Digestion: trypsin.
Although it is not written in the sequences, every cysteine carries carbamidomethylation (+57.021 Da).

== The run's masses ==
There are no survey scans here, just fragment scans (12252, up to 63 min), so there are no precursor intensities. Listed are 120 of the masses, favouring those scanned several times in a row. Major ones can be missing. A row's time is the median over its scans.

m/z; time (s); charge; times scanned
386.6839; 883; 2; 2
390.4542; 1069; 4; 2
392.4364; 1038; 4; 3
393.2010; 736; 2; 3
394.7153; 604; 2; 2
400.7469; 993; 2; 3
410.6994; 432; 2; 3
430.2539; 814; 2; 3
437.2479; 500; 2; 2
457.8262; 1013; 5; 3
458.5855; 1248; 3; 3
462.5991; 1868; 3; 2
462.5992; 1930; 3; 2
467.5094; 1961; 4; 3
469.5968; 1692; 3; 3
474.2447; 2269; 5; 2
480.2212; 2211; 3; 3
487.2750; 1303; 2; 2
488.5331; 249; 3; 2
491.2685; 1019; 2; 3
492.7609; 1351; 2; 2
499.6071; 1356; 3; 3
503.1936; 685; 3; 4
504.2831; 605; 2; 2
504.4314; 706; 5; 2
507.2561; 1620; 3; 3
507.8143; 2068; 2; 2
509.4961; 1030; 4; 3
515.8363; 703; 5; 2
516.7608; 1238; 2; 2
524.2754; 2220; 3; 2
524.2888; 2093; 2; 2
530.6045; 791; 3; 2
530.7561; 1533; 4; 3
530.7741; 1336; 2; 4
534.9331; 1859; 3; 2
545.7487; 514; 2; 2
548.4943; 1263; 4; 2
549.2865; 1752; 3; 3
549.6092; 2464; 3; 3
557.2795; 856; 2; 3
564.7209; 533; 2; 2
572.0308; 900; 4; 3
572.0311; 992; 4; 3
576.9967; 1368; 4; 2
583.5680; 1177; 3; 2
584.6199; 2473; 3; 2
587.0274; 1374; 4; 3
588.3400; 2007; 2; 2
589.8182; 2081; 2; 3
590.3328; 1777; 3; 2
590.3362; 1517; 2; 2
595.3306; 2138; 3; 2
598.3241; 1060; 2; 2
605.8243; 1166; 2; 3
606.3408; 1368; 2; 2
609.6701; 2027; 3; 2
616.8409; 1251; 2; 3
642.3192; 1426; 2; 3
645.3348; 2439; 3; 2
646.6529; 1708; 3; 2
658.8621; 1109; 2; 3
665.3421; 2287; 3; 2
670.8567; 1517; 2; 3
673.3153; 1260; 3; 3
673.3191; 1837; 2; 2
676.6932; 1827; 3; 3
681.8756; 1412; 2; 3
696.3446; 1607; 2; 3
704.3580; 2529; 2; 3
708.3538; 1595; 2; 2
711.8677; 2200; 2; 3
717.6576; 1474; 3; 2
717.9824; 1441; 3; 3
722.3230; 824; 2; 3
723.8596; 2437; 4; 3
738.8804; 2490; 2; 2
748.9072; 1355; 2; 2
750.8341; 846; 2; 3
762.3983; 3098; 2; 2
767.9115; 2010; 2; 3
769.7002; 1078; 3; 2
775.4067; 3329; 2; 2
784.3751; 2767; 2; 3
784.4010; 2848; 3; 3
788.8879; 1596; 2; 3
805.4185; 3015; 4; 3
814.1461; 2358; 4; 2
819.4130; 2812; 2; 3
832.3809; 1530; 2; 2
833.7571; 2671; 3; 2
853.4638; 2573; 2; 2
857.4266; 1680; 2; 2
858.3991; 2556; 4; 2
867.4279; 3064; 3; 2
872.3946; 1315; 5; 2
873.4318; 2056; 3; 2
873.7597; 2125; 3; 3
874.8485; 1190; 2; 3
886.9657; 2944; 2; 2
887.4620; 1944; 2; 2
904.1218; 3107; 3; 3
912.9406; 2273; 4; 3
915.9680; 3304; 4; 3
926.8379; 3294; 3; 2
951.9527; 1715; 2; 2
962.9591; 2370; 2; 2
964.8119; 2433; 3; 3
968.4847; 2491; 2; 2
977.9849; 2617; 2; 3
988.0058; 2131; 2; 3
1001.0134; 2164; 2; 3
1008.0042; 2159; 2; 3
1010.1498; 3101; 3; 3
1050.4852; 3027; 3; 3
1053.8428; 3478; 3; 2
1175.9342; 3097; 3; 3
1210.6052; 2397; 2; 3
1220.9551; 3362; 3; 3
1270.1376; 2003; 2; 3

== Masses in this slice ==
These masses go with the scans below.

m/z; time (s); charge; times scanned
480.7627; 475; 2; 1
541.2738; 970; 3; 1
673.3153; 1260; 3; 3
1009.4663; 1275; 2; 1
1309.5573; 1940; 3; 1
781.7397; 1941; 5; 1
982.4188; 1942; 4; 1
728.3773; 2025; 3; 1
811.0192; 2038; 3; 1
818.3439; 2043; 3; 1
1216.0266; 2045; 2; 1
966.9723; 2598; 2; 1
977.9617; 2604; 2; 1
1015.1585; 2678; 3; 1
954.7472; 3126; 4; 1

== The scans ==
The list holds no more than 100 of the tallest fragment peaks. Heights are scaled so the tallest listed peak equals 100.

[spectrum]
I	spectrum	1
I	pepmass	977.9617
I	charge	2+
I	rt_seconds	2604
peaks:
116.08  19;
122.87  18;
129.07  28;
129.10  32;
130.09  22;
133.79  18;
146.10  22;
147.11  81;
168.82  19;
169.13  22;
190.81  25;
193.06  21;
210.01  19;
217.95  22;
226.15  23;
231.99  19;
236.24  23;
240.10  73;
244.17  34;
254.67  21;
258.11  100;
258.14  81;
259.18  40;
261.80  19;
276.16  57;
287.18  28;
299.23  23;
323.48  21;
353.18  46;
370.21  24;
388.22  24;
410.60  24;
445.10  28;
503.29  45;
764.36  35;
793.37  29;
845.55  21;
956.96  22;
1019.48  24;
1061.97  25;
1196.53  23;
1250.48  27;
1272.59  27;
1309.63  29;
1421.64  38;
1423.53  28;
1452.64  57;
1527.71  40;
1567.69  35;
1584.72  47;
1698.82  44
Fragment annotation: 147.11 [y(1) +K] | 276.16 [y(2) +E] | 503.29 [y(4) +NL] | 1527.71 [y(12)] | 764.36 [y(12)^2] | 1584.72 [y(13) +G] | 258.11 [b(2) +EQ] | 1452.64 [b(12)] | 129.10 [y(1)-H2O] | 130.09 [y(1)-NH3] | 258.14 [y(2)-H2O] | 1567.69 [y(13)-NH3] | 240.10 [b(2)-H2O] | 353.18 [b(3)-H2O]
Peptide call: EQLGPVTQEFWDNLEK plus a sodium ion in place of a proton (+21.982 Da), site not determined, 40%

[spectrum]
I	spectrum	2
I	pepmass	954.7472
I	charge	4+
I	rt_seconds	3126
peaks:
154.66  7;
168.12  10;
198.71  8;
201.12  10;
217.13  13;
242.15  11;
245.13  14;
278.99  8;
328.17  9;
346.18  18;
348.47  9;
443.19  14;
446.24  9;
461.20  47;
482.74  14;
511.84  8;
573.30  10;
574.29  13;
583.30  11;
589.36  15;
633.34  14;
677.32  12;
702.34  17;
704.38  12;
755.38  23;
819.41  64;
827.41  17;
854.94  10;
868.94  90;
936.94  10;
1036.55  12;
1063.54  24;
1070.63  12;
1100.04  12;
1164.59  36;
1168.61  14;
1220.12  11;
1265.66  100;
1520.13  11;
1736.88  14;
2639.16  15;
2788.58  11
Fragment annotation: 589.36 [y(5)] | 704.38 [y(6) +D] | 1168.61 [y(10)] | 1265.66 [y(11) +P] | 633.34 [y(11)^2] | 827.41 [b(7)] | 482.74 [b(8)^2 +H] | 1063.54 [b(9) +V] | 1164.59 [b(10) +T] | 755.38 [b(13)^2 +PTF] | 819.41 [b(14)^2 +Q] | 1736.88 [b(15) +V] | 868.94 [b(15)^2] | 574.29 [b(10)-NH3^2] | 201.12 [int(SI)] | 217.13 [int(PF-CO)] | 242.15 [int(LQ)] | 245.13 [int(PF)] | 328.17 [int(PTF-H2O)] | 346.18 [int(PTF)] | 461.20 [int(PFTD)] | 573.30 [int(PTFQV)] | 677.32 [int(PSYTLD)] | 702.34 [int(PFTDLQ)]
Peptide call: RNNQNSIHVTPTFQVPFTDLQIPSYTLDLSEIK, 90%

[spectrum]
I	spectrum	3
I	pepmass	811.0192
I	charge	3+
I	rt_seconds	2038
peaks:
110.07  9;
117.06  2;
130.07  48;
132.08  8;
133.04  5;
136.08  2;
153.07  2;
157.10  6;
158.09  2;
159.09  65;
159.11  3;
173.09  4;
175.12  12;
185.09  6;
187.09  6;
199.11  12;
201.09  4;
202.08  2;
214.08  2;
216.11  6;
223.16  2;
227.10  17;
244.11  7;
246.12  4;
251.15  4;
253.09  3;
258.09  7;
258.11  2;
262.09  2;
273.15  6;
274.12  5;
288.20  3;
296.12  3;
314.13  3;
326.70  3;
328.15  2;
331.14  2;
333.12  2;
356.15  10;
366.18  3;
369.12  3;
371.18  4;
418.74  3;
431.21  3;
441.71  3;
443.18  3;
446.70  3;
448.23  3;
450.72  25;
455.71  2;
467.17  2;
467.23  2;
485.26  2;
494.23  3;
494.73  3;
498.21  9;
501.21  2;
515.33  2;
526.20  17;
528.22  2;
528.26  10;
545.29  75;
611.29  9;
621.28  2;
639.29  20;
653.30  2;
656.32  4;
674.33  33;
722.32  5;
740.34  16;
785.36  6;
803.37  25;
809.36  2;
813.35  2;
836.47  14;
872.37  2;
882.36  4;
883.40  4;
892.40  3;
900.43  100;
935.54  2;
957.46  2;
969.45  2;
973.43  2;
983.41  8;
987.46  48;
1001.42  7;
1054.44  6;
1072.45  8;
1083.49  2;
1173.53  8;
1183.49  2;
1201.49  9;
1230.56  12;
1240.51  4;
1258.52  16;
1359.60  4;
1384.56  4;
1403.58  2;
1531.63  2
Fragment annotation: 175.12 [y(1) +R] | 288.20 [y(2) +L] | 448.23 [y(3) +C] | 545.29 [y(4) +P] | 273.15 [y(4)^2] | 674.33 [y(5) +E] | 803.37 [y(6) +E] | 900.43 [y(7) +P] | 450.72 [y(7)^2] | 987.46 [y(8) +S] | 494.23 [y(8)^2] | 1173.53 [y(9) +W] | 1230.56 [y(10) +G] | 1359.60 [y(11) +E] | 274.12 [b(2) +SW] | 526.20 [b(4) +DH] | 639.29 [b(5) +L] | 740.34 [b(6) +T] | 1001.42 [b(8) +CT] | 501.21 [b(8)^2] | 1072.45 [b(9) +A] | 1201.49 [b(10) +E] | 1258.52 [b(11) +G] | 1531.63 [b(13) +WS] | 158.09 [y(1)-NH3] | 431.21 [y(3)-NH3] | 528.26 [y(4)-NH3] | 656.32 [y(5)-H2O] | 785.36 [y(6)-H2O] | 883.40 [y(7)-NH3] | 441.71 [y(7)-H2O^2] | 969.45 [y(8)-H2O] | 621.28 [b(5)-H2O] | 722.32 [b(6)-H2O] | 882.36 [b(7)-H2O] | 983.41 [b(8)-H2O] | 1054.44 [b(9)-H2O] | 1183.49 [b(10)-H2O] | 1240.51 [b(11)-H2O] | 246.12 [a(2)] | 498.21 [a(4)] | 611.29 [a(5)] | 157.10 [int(SP-CO)] | 173.09 [int(TA)] | 185.09 [int(SP)] | 199.11 [int(PE-CO)] | 201.09 [int(AE)] | 216.11 [int(GW-CO)] | 223.16 [int(HL-CO)] | 227.10 [int(PE)] | 244.11 [int(GW)] | 251.15 [int(HL)] | 253.09 [int(DH)] | 258.09 [int(PC)] | 258.11 [int(AEG)] | 262.09 [int(TC)] | 296.12 [int(SPE-H2O)] | 314.13 [int(SPE)] | 331.14 [int(GWS)] | 333.12 [int(CTA)] | 356.15 [int(PEE)] | 366.18 [int(DHL)] | 371.18 [int(PCL)] | 443.18 [int(SPEE)] | 467.23 [int(DHLT)] | 110.07 [imm(H)] | 133.04 [imm(C(cam))] | 159.09 [imm(W)] | 494.73 [y(8)^2 isotope]
Peptide call: SWDHLTCTAEGWSPEEPCLR, 99%

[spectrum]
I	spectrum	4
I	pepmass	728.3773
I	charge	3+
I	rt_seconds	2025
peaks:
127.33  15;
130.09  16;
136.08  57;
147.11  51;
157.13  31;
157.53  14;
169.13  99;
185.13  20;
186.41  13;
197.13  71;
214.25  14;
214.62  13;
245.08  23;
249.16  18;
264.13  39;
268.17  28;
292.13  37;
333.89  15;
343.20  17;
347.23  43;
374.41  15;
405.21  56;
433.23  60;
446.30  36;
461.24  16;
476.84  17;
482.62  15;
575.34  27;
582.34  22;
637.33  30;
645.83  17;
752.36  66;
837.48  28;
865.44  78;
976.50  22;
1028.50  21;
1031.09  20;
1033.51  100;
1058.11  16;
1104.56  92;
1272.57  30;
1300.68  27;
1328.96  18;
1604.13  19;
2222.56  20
Fragment annotation: 147.11 [y(1) +K] | 347.23 [y(3) +TV] | 446.30 [y(4) +V] | 575.34 [y(5) +E] | 976.50 [y(9)] | 1033.51 [y(10) +G] | 1104.56 [y(11) +A] | 1300.68 [y(13) +PV] | 292.13 [b(2) +QY] | 405.21 [b(3) +L] | 130.09 [y(1)-NH3] | 343.20 [y(6)-H2O^2] | 865.44 [b(7)-H2O] | 264.13 [a(2)] | 169.13 [int(PV-CO)] | 197.13 [int(PV)] | 268.17 [int(PVA)] | 461.24 [int(YTPV)] | 136.08 [imm(Y)]
Peptide call: QYLITYTPVAGGDTQEVTVK, 99%

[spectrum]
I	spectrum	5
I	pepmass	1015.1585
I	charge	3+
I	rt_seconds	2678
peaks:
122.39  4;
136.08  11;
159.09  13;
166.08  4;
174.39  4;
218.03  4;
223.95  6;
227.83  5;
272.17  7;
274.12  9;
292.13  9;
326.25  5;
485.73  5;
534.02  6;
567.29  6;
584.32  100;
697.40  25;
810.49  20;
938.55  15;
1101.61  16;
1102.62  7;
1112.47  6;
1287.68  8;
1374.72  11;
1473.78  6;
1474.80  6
Fragment annotation: 272.17 [y(2) +PR] | 584.32 [y(6)] | 697.40 [y(7) +I] | 810.49 [y(8) +L] | 938.55 [y(9) +Q] | 1101.61 [y(10) +Y] | 1287.68 [y(11) +W] | 1374.72 [y(12) +S] | 1473.78 [y(13) +V] | 567.29 [y(6)-NH3] | 274.12 [int(SW)] | 292.13 [int(YQ)] | 136.08 [imm(Y)] | 159.09 [imm(W)]
Peptide call: VSITCSGSSSNVGNGYVSWYQLIPGSAPR, 90%

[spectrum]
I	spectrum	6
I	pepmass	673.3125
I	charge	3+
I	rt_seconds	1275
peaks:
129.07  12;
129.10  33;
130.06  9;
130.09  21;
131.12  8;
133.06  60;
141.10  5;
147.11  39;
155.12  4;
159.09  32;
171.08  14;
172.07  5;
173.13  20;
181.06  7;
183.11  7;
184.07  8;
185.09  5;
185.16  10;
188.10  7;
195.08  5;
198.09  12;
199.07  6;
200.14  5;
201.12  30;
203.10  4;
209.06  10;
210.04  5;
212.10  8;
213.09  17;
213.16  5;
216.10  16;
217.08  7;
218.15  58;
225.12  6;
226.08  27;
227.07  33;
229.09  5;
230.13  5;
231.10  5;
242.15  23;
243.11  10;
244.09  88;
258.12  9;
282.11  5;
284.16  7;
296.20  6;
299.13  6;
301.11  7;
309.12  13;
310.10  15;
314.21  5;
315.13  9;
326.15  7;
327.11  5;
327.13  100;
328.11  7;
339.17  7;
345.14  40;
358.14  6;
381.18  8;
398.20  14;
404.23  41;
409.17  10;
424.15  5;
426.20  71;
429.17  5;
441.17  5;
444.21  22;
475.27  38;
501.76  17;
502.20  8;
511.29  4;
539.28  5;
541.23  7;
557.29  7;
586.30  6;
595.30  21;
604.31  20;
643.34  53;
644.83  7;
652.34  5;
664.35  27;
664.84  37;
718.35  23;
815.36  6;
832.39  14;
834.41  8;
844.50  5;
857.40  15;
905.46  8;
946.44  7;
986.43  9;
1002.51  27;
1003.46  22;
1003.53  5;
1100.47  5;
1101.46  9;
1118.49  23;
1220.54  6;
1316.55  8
Fragment annotation: 147.11 [y(1) +K] | 218.15 [y(2) +A] | 404.23 [y(3) +W] | 475.27 [y(4) +A] | 604.31 [y(5) +E] | 718.35 [y(6) +N] | 832.39 [y(7) +N] | 946.44 [y(8) +N] | 1003.46 [y(9) +G] | 1118.49 [y(10) +D] | 244.09 [b(2) +DQ] | 345.14 [b(3) +T] | 444.21 [b(4) +V] | 557.29 [b(5) +I] | 129.10 [y(1)-H2O] | 130.09 [y(1)-NH3] | 200.14 [y(2)-H2O] | 201.12 [y(2)-NH3] | 586.30 [y(5)-H2O] | 815.36 [y(7)-NH3] | 986.43 [y(9)-NH3] | 1100.47 [y(10)-H2O] | 1101.46 [y(10)-NH3] | 1316.55 [y(12)-NH3] | 226.08 [b(2)-H2O] | 227.07 [b(2)-NH3] | 327.13 [b(3)-H2O] | 328.11 [b(3)-NH3] | 426.20 [b(4)-H2O] | 539.28 [b(5)-H2O] | 216.10 [a(2)] | 172.07 [int(GN)] | 185.16 [int(VI-CO)] | 199.07 [int(TD-H2O)] | 213.16 [int(VI)] | 217.08 [int(TD)] | 229.09 [int(NN)] | 230.13 [int(AW-CO)] | 242.15 [int(IQ)] | 243.11 [int(QN)] | 258.12 [int(AW)] | 296.20 [int(TVI-H2O)] | 314.21 [int(TVI)] | 315.13 [int(NEA)] | 358.14 [int(NNE)] | 429.17 [int(NNEA)] | 159.09 [imm(W)]
Peptide call: DQTVIQNTDGNNNEAWAK, 99%

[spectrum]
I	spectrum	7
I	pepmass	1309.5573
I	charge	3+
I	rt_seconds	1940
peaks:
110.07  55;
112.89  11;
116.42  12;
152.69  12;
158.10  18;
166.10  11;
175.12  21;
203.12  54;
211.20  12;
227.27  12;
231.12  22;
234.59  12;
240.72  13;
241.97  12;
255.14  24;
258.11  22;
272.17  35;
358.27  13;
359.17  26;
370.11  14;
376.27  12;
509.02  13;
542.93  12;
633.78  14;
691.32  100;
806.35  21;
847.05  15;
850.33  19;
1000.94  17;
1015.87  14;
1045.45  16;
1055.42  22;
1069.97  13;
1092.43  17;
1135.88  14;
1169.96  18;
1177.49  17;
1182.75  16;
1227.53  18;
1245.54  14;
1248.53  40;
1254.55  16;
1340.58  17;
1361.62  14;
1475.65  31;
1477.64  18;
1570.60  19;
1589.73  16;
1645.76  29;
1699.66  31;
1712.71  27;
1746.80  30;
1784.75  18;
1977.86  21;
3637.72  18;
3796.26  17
Fragment annotation: 175.12 [y(1) +R] | 272.17 [y(2) +P] | 691.32 [y(6)] | 806.35 [y(7) +D] | 1177.49 [y(10) +NEQ] | 1248.53 [y(11) +A] | 1361.62 [y(12) +L] | 1475.65 [y(13) +N] | 1645.76 [y(15) +GI] | 1746.80 [y(16) +T] | 1977.86 [y(18) +CA] | 1254.55 [y(22)^2] | 1784.75 [y(30)^2] | 231.12 [b(2) +MV] | 359.17 [b(3) +Q] | 1570.60 [b(12)] | 1699.66 [b(13) +E] | 1055.42 [b(16)^2 +LHC] | 1169.96 [b(19)^2 +ATG] | 255.14 [y(2)-NH3] | 1045.45 [y(9)-H2O] | 1245.54 [y(22)-H2O^2] | 203.12 [a(2)] | 258.11 [int(QE)] | 110.07 [imm(H)]
Peptide call: MVQEQCCQNQLEELHCATGINLANEQDSCATPR with a sodium ion in place of a proton (+21.982 Da); the site is not settled, 90%

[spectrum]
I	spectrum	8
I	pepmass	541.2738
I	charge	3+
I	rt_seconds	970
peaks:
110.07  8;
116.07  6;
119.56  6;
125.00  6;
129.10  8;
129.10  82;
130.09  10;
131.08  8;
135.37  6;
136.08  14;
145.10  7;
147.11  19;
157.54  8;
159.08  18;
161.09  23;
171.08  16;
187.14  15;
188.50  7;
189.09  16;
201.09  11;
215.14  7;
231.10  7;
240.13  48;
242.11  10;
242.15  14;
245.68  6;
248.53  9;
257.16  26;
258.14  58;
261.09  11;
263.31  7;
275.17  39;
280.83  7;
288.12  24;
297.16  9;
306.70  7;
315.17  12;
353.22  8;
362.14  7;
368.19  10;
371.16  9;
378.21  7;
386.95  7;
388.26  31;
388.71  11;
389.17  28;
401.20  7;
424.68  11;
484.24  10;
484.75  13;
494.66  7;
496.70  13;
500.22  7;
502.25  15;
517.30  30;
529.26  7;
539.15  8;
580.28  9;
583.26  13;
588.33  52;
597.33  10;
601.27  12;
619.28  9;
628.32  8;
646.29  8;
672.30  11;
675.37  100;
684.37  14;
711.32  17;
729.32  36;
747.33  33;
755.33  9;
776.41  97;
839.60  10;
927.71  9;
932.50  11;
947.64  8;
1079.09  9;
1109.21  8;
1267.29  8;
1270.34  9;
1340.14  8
Fragment annotation: 147.11 [y(1) +K] | 275.17 [y(2) +Q] | 388.26 [y(3) +I] | 517.30 [y(4) +E] | 588.33 [y(5) +A] | 675.37 [y(6) +S] | 776.41 [y(7) +T] | 388.71 [y(7)^2] | 932.50 [y(9) +GV] | 258.14 [b(2) +EK] | 619.28 [b(5) +MET] | 747.33 [b(7) +AG] | 129.10 [y(1)-H2O] | 130.09 [y(1)-NH3] | 257.16 [y(2)-H2O] | 240.13 [b(2)-H2O] | 500.22 [b(4)-H2O] | 601.27 [b(5)-H2O] | 672.30 [b(6)-H2O] | 729.32 [b(7)-H2O] | 131.08 [int(SA-CO)] | 159.08 [int(SA)] | 161.09 [int(TS-CO)] | 171.08 [int(TS-H2O)] | 189.09 [int(TS)] | 201.09 [int(AE)] | 231.10 [int(ET)] | 242.15 [int(IQ)] | 261.09 [int(ME)] | 288.12 [int(SAE)] | 362.14 [int(MET)] | 389.17 [int(TSAE)] | 401.20 [int(SAEI)]
Peptide call: EKMETAGVTSAEIQK, 99%

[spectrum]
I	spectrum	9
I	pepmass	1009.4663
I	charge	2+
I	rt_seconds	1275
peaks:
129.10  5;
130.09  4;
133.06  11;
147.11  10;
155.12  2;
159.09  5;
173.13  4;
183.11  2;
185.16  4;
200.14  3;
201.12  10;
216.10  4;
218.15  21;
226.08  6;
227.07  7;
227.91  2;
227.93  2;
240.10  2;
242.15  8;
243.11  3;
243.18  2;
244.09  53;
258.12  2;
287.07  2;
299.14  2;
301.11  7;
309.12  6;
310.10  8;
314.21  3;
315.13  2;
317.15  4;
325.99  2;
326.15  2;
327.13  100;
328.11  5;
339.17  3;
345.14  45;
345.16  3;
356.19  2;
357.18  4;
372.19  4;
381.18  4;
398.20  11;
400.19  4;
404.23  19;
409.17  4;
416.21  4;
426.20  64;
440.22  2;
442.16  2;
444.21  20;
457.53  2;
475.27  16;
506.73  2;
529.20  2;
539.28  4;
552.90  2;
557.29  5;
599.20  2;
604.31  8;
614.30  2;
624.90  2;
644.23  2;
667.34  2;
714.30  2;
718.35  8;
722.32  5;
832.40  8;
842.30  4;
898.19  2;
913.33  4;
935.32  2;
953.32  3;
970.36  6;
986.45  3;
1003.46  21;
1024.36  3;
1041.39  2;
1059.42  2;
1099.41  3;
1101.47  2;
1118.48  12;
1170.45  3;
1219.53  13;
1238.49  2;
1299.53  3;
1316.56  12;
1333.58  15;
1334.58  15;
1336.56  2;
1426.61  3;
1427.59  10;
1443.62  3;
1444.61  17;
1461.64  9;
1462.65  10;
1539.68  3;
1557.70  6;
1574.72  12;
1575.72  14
The same neutral mass as scan 6, in a different charge state and at about the same time. Recurring here: that scan's y(2), y(3), y(4), y(5), y(6), y(7), y(9) and y(10).
Fragment annotation: 147.11 [y(1) +K] | 218.15 [y(2) +A] | 404.23 [y(3) +W] | 475.27 [y(4) +A] | 604.31 [y(5) +E] | 718.35 [y(6) +N] | 832.40 [y(7) +N] | 1003.46 [y(9) +GN] | 1118.48 [y(10) +D] | 1219.53 [y(11) +T] | 1333.58 [y(12) +N] | 1461.64 [y(13) +Q] | 1574.72 [y(14) +I] | 244.09 [b(2) +DQ] | 345.14 [b(3) +T] | 444.21 [b(4) +V] | 557.29 [b(5) +I] | 129.10 [y(1)-H2O] | 130.09 [y(1)-NH3] | 200.14 [y(2)-H2O] | 201.12 [y(2)-NH3] | 1316.56 [y(12)-NH3] | 1443.62 [y(13)-H2O] | 1444.61 [y(13)-NH3] | 722.32 [y(13)-H2O^2] | 1557.70 [y(14)-NH3] | 226.08 [b(2)-H2O] | 227.07 [b(2)-NH3] | 327.13 [b(3)-H2O] | 328.11 [b(3)-NH3] | 426.20 [b(4)-H2O] | 539.28 [b(5)-H2O] | 667.34 [b(6)-H2O] | 216.10 [a(2)] | 317.15 [a(3)] | 416.21 [a(4)] | 242.15 [int(IQ)] | 243.11 [int(QN)] | 258.12 [int(AW)] | 314.21 [int(TVI)] | 315.13 [int(NEA)] | 356.19 [int(IQN)] | 159.09 [imm(W)] | 1334.58 [y(12) isotope] | 1462.65 [y(13) isotope] | 1575.72 [y(14) isotope]
Peptide call: DQTVIQNTDGNNNEAWAK, 99%

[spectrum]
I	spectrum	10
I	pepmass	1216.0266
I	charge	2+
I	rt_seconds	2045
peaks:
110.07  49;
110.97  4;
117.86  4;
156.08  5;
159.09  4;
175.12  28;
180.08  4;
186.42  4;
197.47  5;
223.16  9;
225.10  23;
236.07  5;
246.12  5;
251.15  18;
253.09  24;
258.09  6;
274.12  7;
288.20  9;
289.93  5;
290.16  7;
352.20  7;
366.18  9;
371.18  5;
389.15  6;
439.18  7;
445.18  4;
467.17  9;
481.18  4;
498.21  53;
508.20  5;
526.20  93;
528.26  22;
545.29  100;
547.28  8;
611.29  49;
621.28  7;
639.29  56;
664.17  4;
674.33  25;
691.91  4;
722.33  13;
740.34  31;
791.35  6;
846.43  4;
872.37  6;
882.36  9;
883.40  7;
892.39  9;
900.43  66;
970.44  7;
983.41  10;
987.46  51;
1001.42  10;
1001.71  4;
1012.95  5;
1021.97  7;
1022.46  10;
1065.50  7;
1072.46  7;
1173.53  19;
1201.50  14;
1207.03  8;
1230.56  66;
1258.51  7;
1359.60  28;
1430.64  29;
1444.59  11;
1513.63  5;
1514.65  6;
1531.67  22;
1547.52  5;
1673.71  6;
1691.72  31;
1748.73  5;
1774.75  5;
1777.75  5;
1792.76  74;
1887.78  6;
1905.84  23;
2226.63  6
The same neutral mass as scan 3, in a different charge state and at about the same time. Shared peaks include that scan's y(2), y(4), y(5), y(7), y(8), y(9), y(10) and y(11).
Fragment annotation: 175.12 [y(1) +R] | 288.20 [y(2) +L] | 545.29 [y(4) +PC] | 674.33 [y(5) +E] | 900.43 [y(7) +PE] | 987.46 [y(8) +S] | 1173.53 [y(9) +W] | 1230.56 [y(10) +G] | 1359.60 [y(11) +E] | 1430.64 [y(12) +A] | 1531.67 [y(13) +T] | 1691.72 [y(14) +C] | 1792.76 [y(15) +T] | 1905.84 [y(16) +L] | 1021.97 [y(17)^2 +H] | 274.12 [b(2) +SW] | 389.15 [b(3) +D] | 526.20 [b(4) +H] | 639.29 [b(5) +L] | 740.34 [b(6) +T] | 1001.42 [b(8) +CT] | 1072.46 [b(9) +A] | 1201.50 [b(10) +E] | 1258.51 [b(11) +G] | 1444.59 [b(12) +W] | 528.26 [y(4)-NH3] | 883.40 [y(7)-NH3] | 970.44 [y(8)-NH3] | 1514.65 [y(13)-NH3] | 1673.71 [y(14)-H2O] | 1774.75 [y(15)-H2O] | 1012.95 [y(17)-H2O^2] | 508.20 [b(4)-H2O] | 621.28 [b(5)-H2O] | 722.33 [b(6)-H2O] | 882.36 [b(7)-H2O] | 983.41 [b(8)-H2O] | 1513.63 [b(13)-H2O] | 246.12 [a(2)] | 498.21 [a(4)] | 611.29 [a(5)] | 1207.03 [prec-H2O^2] | 223.16 [int(HL-CO)] | 225.10 [int(DH-CO)] | 251.15 [int(HL)] | 253.09 [int(DH)] | 258.09 [int(PC)] | 352.20 [int(HLT)] | 366.18 [int(DHL)] | 371.18 [int(PCL)] | 439.18 [int(WDH)] | 110.07 [imm(H)] | 159.09 [imm(W)] | 1022.46 [y(17)^2 isotope]
Peptide call: SWDHLTCTAEGWSPEEPCLR, 99%

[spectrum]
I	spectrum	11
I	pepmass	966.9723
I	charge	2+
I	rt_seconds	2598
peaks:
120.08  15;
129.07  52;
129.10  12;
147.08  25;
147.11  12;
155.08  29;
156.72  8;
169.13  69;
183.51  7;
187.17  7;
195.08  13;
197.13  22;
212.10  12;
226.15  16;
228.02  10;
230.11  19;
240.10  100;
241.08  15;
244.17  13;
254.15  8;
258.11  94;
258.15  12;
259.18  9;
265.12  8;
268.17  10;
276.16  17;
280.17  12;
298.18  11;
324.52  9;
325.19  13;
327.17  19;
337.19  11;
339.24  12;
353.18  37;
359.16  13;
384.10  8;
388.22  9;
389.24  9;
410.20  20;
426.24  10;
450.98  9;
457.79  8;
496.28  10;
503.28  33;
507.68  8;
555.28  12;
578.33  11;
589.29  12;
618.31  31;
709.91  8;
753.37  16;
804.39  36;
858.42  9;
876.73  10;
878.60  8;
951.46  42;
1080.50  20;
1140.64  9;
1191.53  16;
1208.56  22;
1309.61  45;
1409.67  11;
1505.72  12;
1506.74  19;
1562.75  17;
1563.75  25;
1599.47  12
Fragment annotation: 147.11 [y(1) +K] | 276.16 [y(2) +E] | 389.24 [y(3) +L] | 503.28 [y(4) +N] | 618.31 [y(5) +D] | 804.39 [y(6) +W] | 951.46 [y(7) +F] | 1080.50 [y(8) +E] | 1208.56 [y(9) +Q] | 1309.61 [y(10) +T] | 1505.72 [y(12) +PV] | 753.37 [y(12)^2] | 1562.75 [y(13) +G] | 258.11 [b(2) +EQ] | 129.10 [y(1)-H2O] | 258.15 [y(2)-H2O] | 1191.53 [y(9)-NH3] | 240.10 [b(2)-H2O] | 241.08 [b(2)-NH3] | 353.18 [b(3)-H2O] | 410.20 [b(4)-H2O] | 230.11 [a(2)] | 155.08 [int(GP)] | 169.13 [int(PV-CO)] | 197.13 [int(PV)] | 254.15 [int(GPV)] | 268.17 [int(LGP)] | 280.17 [int(PVT-H2O)] | 298.18 [int(PVT)] | 359.16 [int(TQE)] | 426.24 [int(PVTQ)] | 555.28 [int(PVTQE)] | 120.08 [imm(F)] | 1506.74 [y(12) isotope] | 1563.75 [y(13) isotope]
Peptide call: EQLGPVTQEFWDNLEK, 99%

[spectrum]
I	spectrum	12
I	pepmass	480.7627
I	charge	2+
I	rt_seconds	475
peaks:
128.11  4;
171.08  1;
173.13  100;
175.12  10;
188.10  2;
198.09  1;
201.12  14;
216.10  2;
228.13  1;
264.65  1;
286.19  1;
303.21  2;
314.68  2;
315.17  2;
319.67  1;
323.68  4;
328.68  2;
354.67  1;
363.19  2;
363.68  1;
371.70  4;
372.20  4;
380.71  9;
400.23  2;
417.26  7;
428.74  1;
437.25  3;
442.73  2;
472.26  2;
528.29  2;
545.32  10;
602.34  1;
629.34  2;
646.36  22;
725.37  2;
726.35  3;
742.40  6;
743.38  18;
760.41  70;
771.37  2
Fragment annotation: 175.12 [y(1) +R] | 303.21 [y(2) +K] | 417.26 [y(3) +N] | 545.32 [y(4) +Q] | 646.36 [y(5) +T] | 323.68 [y(5)^2] | 760.41 [y(6) +N] | 380.71 [y(6)^2] | 437.25 [y(7)^2 +I] | 201.12 [b(2) +SI] | 315.17 [b(3) +N] | 286.19 [y(2)-NH3] | 400.23 [y(3)-NH3] | 528.29 [y(4)-NH3] | 264.65 [y(4)-NH3^2] | 629.34 [y(5)-NH3] | 314.68 [y(5)-H2O^2] | 742.40 [y(6)-H2O] | 743.38 [y(6)-NH3] | 371.70 [y(6)-H2O^2] | 372.20 [y(6)-NH3^2] | 428.74 [y(7)-NH3^2] | 173.13 [a(2)] | 472.26 [prec-NH3^2] | 188.10 [int(NT-CO)] | 198.09 [int(NT-H2O)] | 216.10 [int(NT)] | 228.13 [int(IN)]
Peptide call: SINTQNKR, 99%

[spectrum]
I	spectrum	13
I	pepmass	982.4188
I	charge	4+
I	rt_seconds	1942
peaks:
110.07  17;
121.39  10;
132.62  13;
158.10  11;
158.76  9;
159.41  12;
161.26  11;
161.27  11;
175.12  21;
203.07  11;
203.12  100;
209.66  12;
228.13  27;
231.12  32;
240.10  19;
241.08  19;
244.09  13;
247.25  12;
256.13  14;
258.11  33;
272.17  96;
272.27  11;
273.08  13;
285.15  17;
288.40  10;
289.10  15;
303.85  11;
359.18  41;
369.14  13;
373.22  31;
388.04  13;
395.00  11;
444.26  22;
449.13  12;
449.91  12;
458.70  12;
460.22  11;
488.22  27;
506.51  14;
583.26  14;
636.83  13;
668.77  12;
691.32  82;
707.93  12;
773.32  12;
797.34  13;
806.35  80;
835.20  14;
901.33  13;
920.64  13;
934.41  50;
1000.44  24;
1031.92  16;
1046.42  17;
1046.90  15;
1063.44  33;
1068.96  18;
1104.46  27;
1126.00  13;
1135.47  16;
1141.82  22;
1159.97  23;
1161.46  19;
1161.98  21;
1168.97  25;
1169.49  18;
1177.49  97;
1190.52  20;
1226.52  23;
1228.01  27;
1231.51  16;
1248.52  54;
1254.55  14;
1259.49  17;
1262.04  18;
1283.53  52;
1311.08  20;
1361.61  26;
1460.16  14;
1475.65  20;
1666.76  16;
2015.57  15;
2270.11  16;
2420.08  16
Same neutral mass and time as scan 7, whose y(2), y(6), y(7), y(10), y(11), y(12), y(13) and y(22)^2 recur. So it is probably the same peptide, though this scan can't settle it alone.
Fragment annotation: none
Peptide call: no peptide assigned

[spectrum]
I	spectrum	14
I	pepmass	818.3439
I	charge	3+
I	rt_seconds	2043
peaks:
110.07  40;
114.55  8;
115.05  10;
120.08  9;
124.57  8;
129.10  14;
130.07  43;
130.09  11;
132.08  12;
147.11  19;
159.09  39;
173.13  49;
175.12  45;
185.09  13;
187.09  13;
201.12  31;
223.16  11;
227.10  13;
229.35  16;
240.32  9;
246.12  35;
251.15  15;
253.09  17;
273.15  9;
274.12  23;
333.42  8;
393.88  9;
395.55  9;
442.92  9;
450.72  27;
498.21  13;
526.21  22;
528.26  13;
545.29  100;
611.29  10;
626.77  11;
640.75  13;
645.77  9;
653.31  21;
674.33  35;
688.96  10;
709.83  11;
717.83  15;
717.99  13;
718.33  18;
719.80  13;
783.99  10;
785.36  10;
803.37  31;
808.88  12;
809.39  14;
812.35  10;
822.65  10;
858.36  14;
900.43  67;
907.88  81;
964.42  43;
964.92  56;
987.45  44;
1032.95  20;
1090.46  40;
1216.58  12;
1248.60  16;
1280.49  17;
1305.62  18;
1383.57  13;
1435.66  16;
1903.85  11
Relative to scan 10, the neutral mass is about 21.97 Da heavier. Shared peaks include scan 10's b(2), b(4), y(1), y(4), y(5), y(7) and y(8). Shifted by that mass, divided by the ion's charge: scan 10's b(11) to 1280.49, y(17)^2 to 1032.95.
Fragment annotation: 175.12 [y(1) +R] | 545.29 [y(4) +PCL] | 273.15 [y(4)^2] | 674.33 [y(5) +E] | 803.37 [y(6) +E] | 900.43 [y(7) +P] | 450.72 [y(7)^2] | 987.45 [y(8) +S] | 907.88 [y(15)^2] | 964.42 [y(16)^2 +L] | 1032.95 [y(17)^2 +H] | 688.96 [y(17)^3] | 1090.46 [y(18)^2 +D] | 274.12 [b(2) +SW] | 526.21 [b(4) +DH] | 1280.49 [b(11)] | 640.75 [b(11)^2] | 528.26 [y(4)-NH3] | 785.36 [y(6)-H2O] | 246.12 [a(2)] | 498.21 [a(4)] | 812.35 [prec-H2O^3] | 185.09 [int(SP)] | 223.16 [int(HL-CO)] | 227.10 [int(PE)] | 251.15 [int(HL)] | 253.09 [int(DH)] | 110.07 [imm(H)] | 159.09 [imm(W)] | 964.92 [y(16)^2 isotope]
Peptide call: SWDHLTCTAEGWSPEEPCLR, carrying a sodium ion in place of a proton (+21.982 Da) at an undetermined site, 90%

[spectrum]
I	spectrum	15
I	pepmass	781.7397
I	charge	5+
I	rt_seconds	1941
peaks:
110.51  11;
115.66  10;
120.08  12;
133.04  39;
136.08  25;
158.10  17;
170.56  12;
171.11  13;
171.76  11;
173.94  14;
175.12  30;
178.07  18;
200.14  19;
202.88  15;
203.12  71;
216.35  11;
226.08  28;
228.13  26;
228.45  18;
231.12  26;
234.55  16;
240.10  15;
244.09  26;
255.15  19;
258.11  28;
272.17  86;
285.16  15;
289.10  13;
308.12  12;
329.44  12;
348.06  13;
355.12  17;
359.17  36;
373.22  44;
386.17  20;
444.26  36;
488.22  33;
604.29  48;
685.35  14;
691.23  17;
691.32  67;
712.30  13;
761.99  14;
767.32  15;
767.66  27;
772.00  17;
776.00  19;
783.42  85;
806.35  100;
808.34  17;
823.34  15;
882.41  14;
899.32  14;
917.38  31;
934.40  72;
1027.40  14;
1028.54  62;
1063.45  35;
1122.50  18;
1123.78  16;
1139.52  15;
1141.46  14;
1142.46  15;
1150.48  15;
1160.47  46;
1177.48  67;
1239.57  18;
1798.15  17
Compared with scan 7, the neutral mass is about 21.99 Da lighter. The peaks in common include scan 7's b(2), b(3), y(1), y(2), y(6), y(7) and y(10).
Fragment annotation: 175.12 [y(1) +R] | 272.17 [y(2) +P] | 373.22 [y(3) +T] | 444.26 [y(4) +A] | 604.29 [y(5) +C] | 691.32 [y(6) +S] | 806.35 [y(7) +D] | 934.40 [y(8) +Q] | 1063.45 [y(9) +E] | 1177.48 [y(10) +N] | 231.12 [b(2) +MV] | 359.17 [b(3) +Q] | 488.22 [b(4) +E] | 255.15 [y(2)-NH3] | 917.38 [y(8)-NH3] | 1160.47 [y(10)-NH3] | 203.12 [a(2)] | 171.11 [int(GI)] | 200.14 [int(VQ-CO)] | 226.08 [int(NE-H2O)] | 228.13 [int(VQ)] | 240.10 [int(QE-H2O)] | 244.09 [int(NE)] | 258.11 [int(QE)] | 285.16 [int(GIN)] | 289.10 [int(QC)] | 386.17 [int(QEQ)] | 133.04 [imm(C(cam))]
Peptide call: MVQEQCCQNQLEELHCATGINLANEQDSCATPR, 90%

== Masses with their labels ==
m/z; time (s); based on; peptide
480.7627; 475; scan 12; SINTQNKR
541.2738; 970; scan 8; EKMETAGVTSAEIQK
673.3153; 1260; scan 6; DQTVIQNTDGNNNEAWAK
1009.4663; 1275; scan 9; DQTVIQNTDGNNNEAWAK
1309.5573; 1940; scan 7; MVQEQCCQNQLEELHCATGINLANEQDSCATPR + a sodium ion in place of a proton (+21.982 Da) (site open)
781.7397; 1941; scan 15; MVQEQCCQNQLEELHCATGINLANEQDSCATPR
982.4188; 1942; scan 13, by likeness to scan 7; MVQEQCCQNQLEELHCATGINLANEQDSCATPR with a sodium ion in place of a proton (+21.982 Da); the site is not settled
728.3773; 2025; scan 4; QYLITYTPVAGGDTQEVTVK
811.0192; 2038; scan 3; SWDHLTCTAEGWSPEEPCLR
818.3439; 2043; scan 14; SWDHLTCTAEGWSPEEPCLR plus a sodium ion in place of a proton (+21.982 Da), site not determined
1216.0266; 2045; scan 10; SWDHLTCTAEGWSPEEPCLR
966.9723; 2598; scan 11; EQLGPVTQEFWDNLEK
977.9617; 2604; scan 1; EQLGPVTQEFWDNLEK, carrying a sodium ion in place of a proton (+21.982 Da) at an undetermined site (only a guess)
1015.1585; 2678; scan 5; VSITCSGSSSNVGNGYVSWYQLIPGSAPR
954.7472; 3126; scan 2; RNNQNSIHVTPTFQVPFTDLQIPSYTLDLSEIK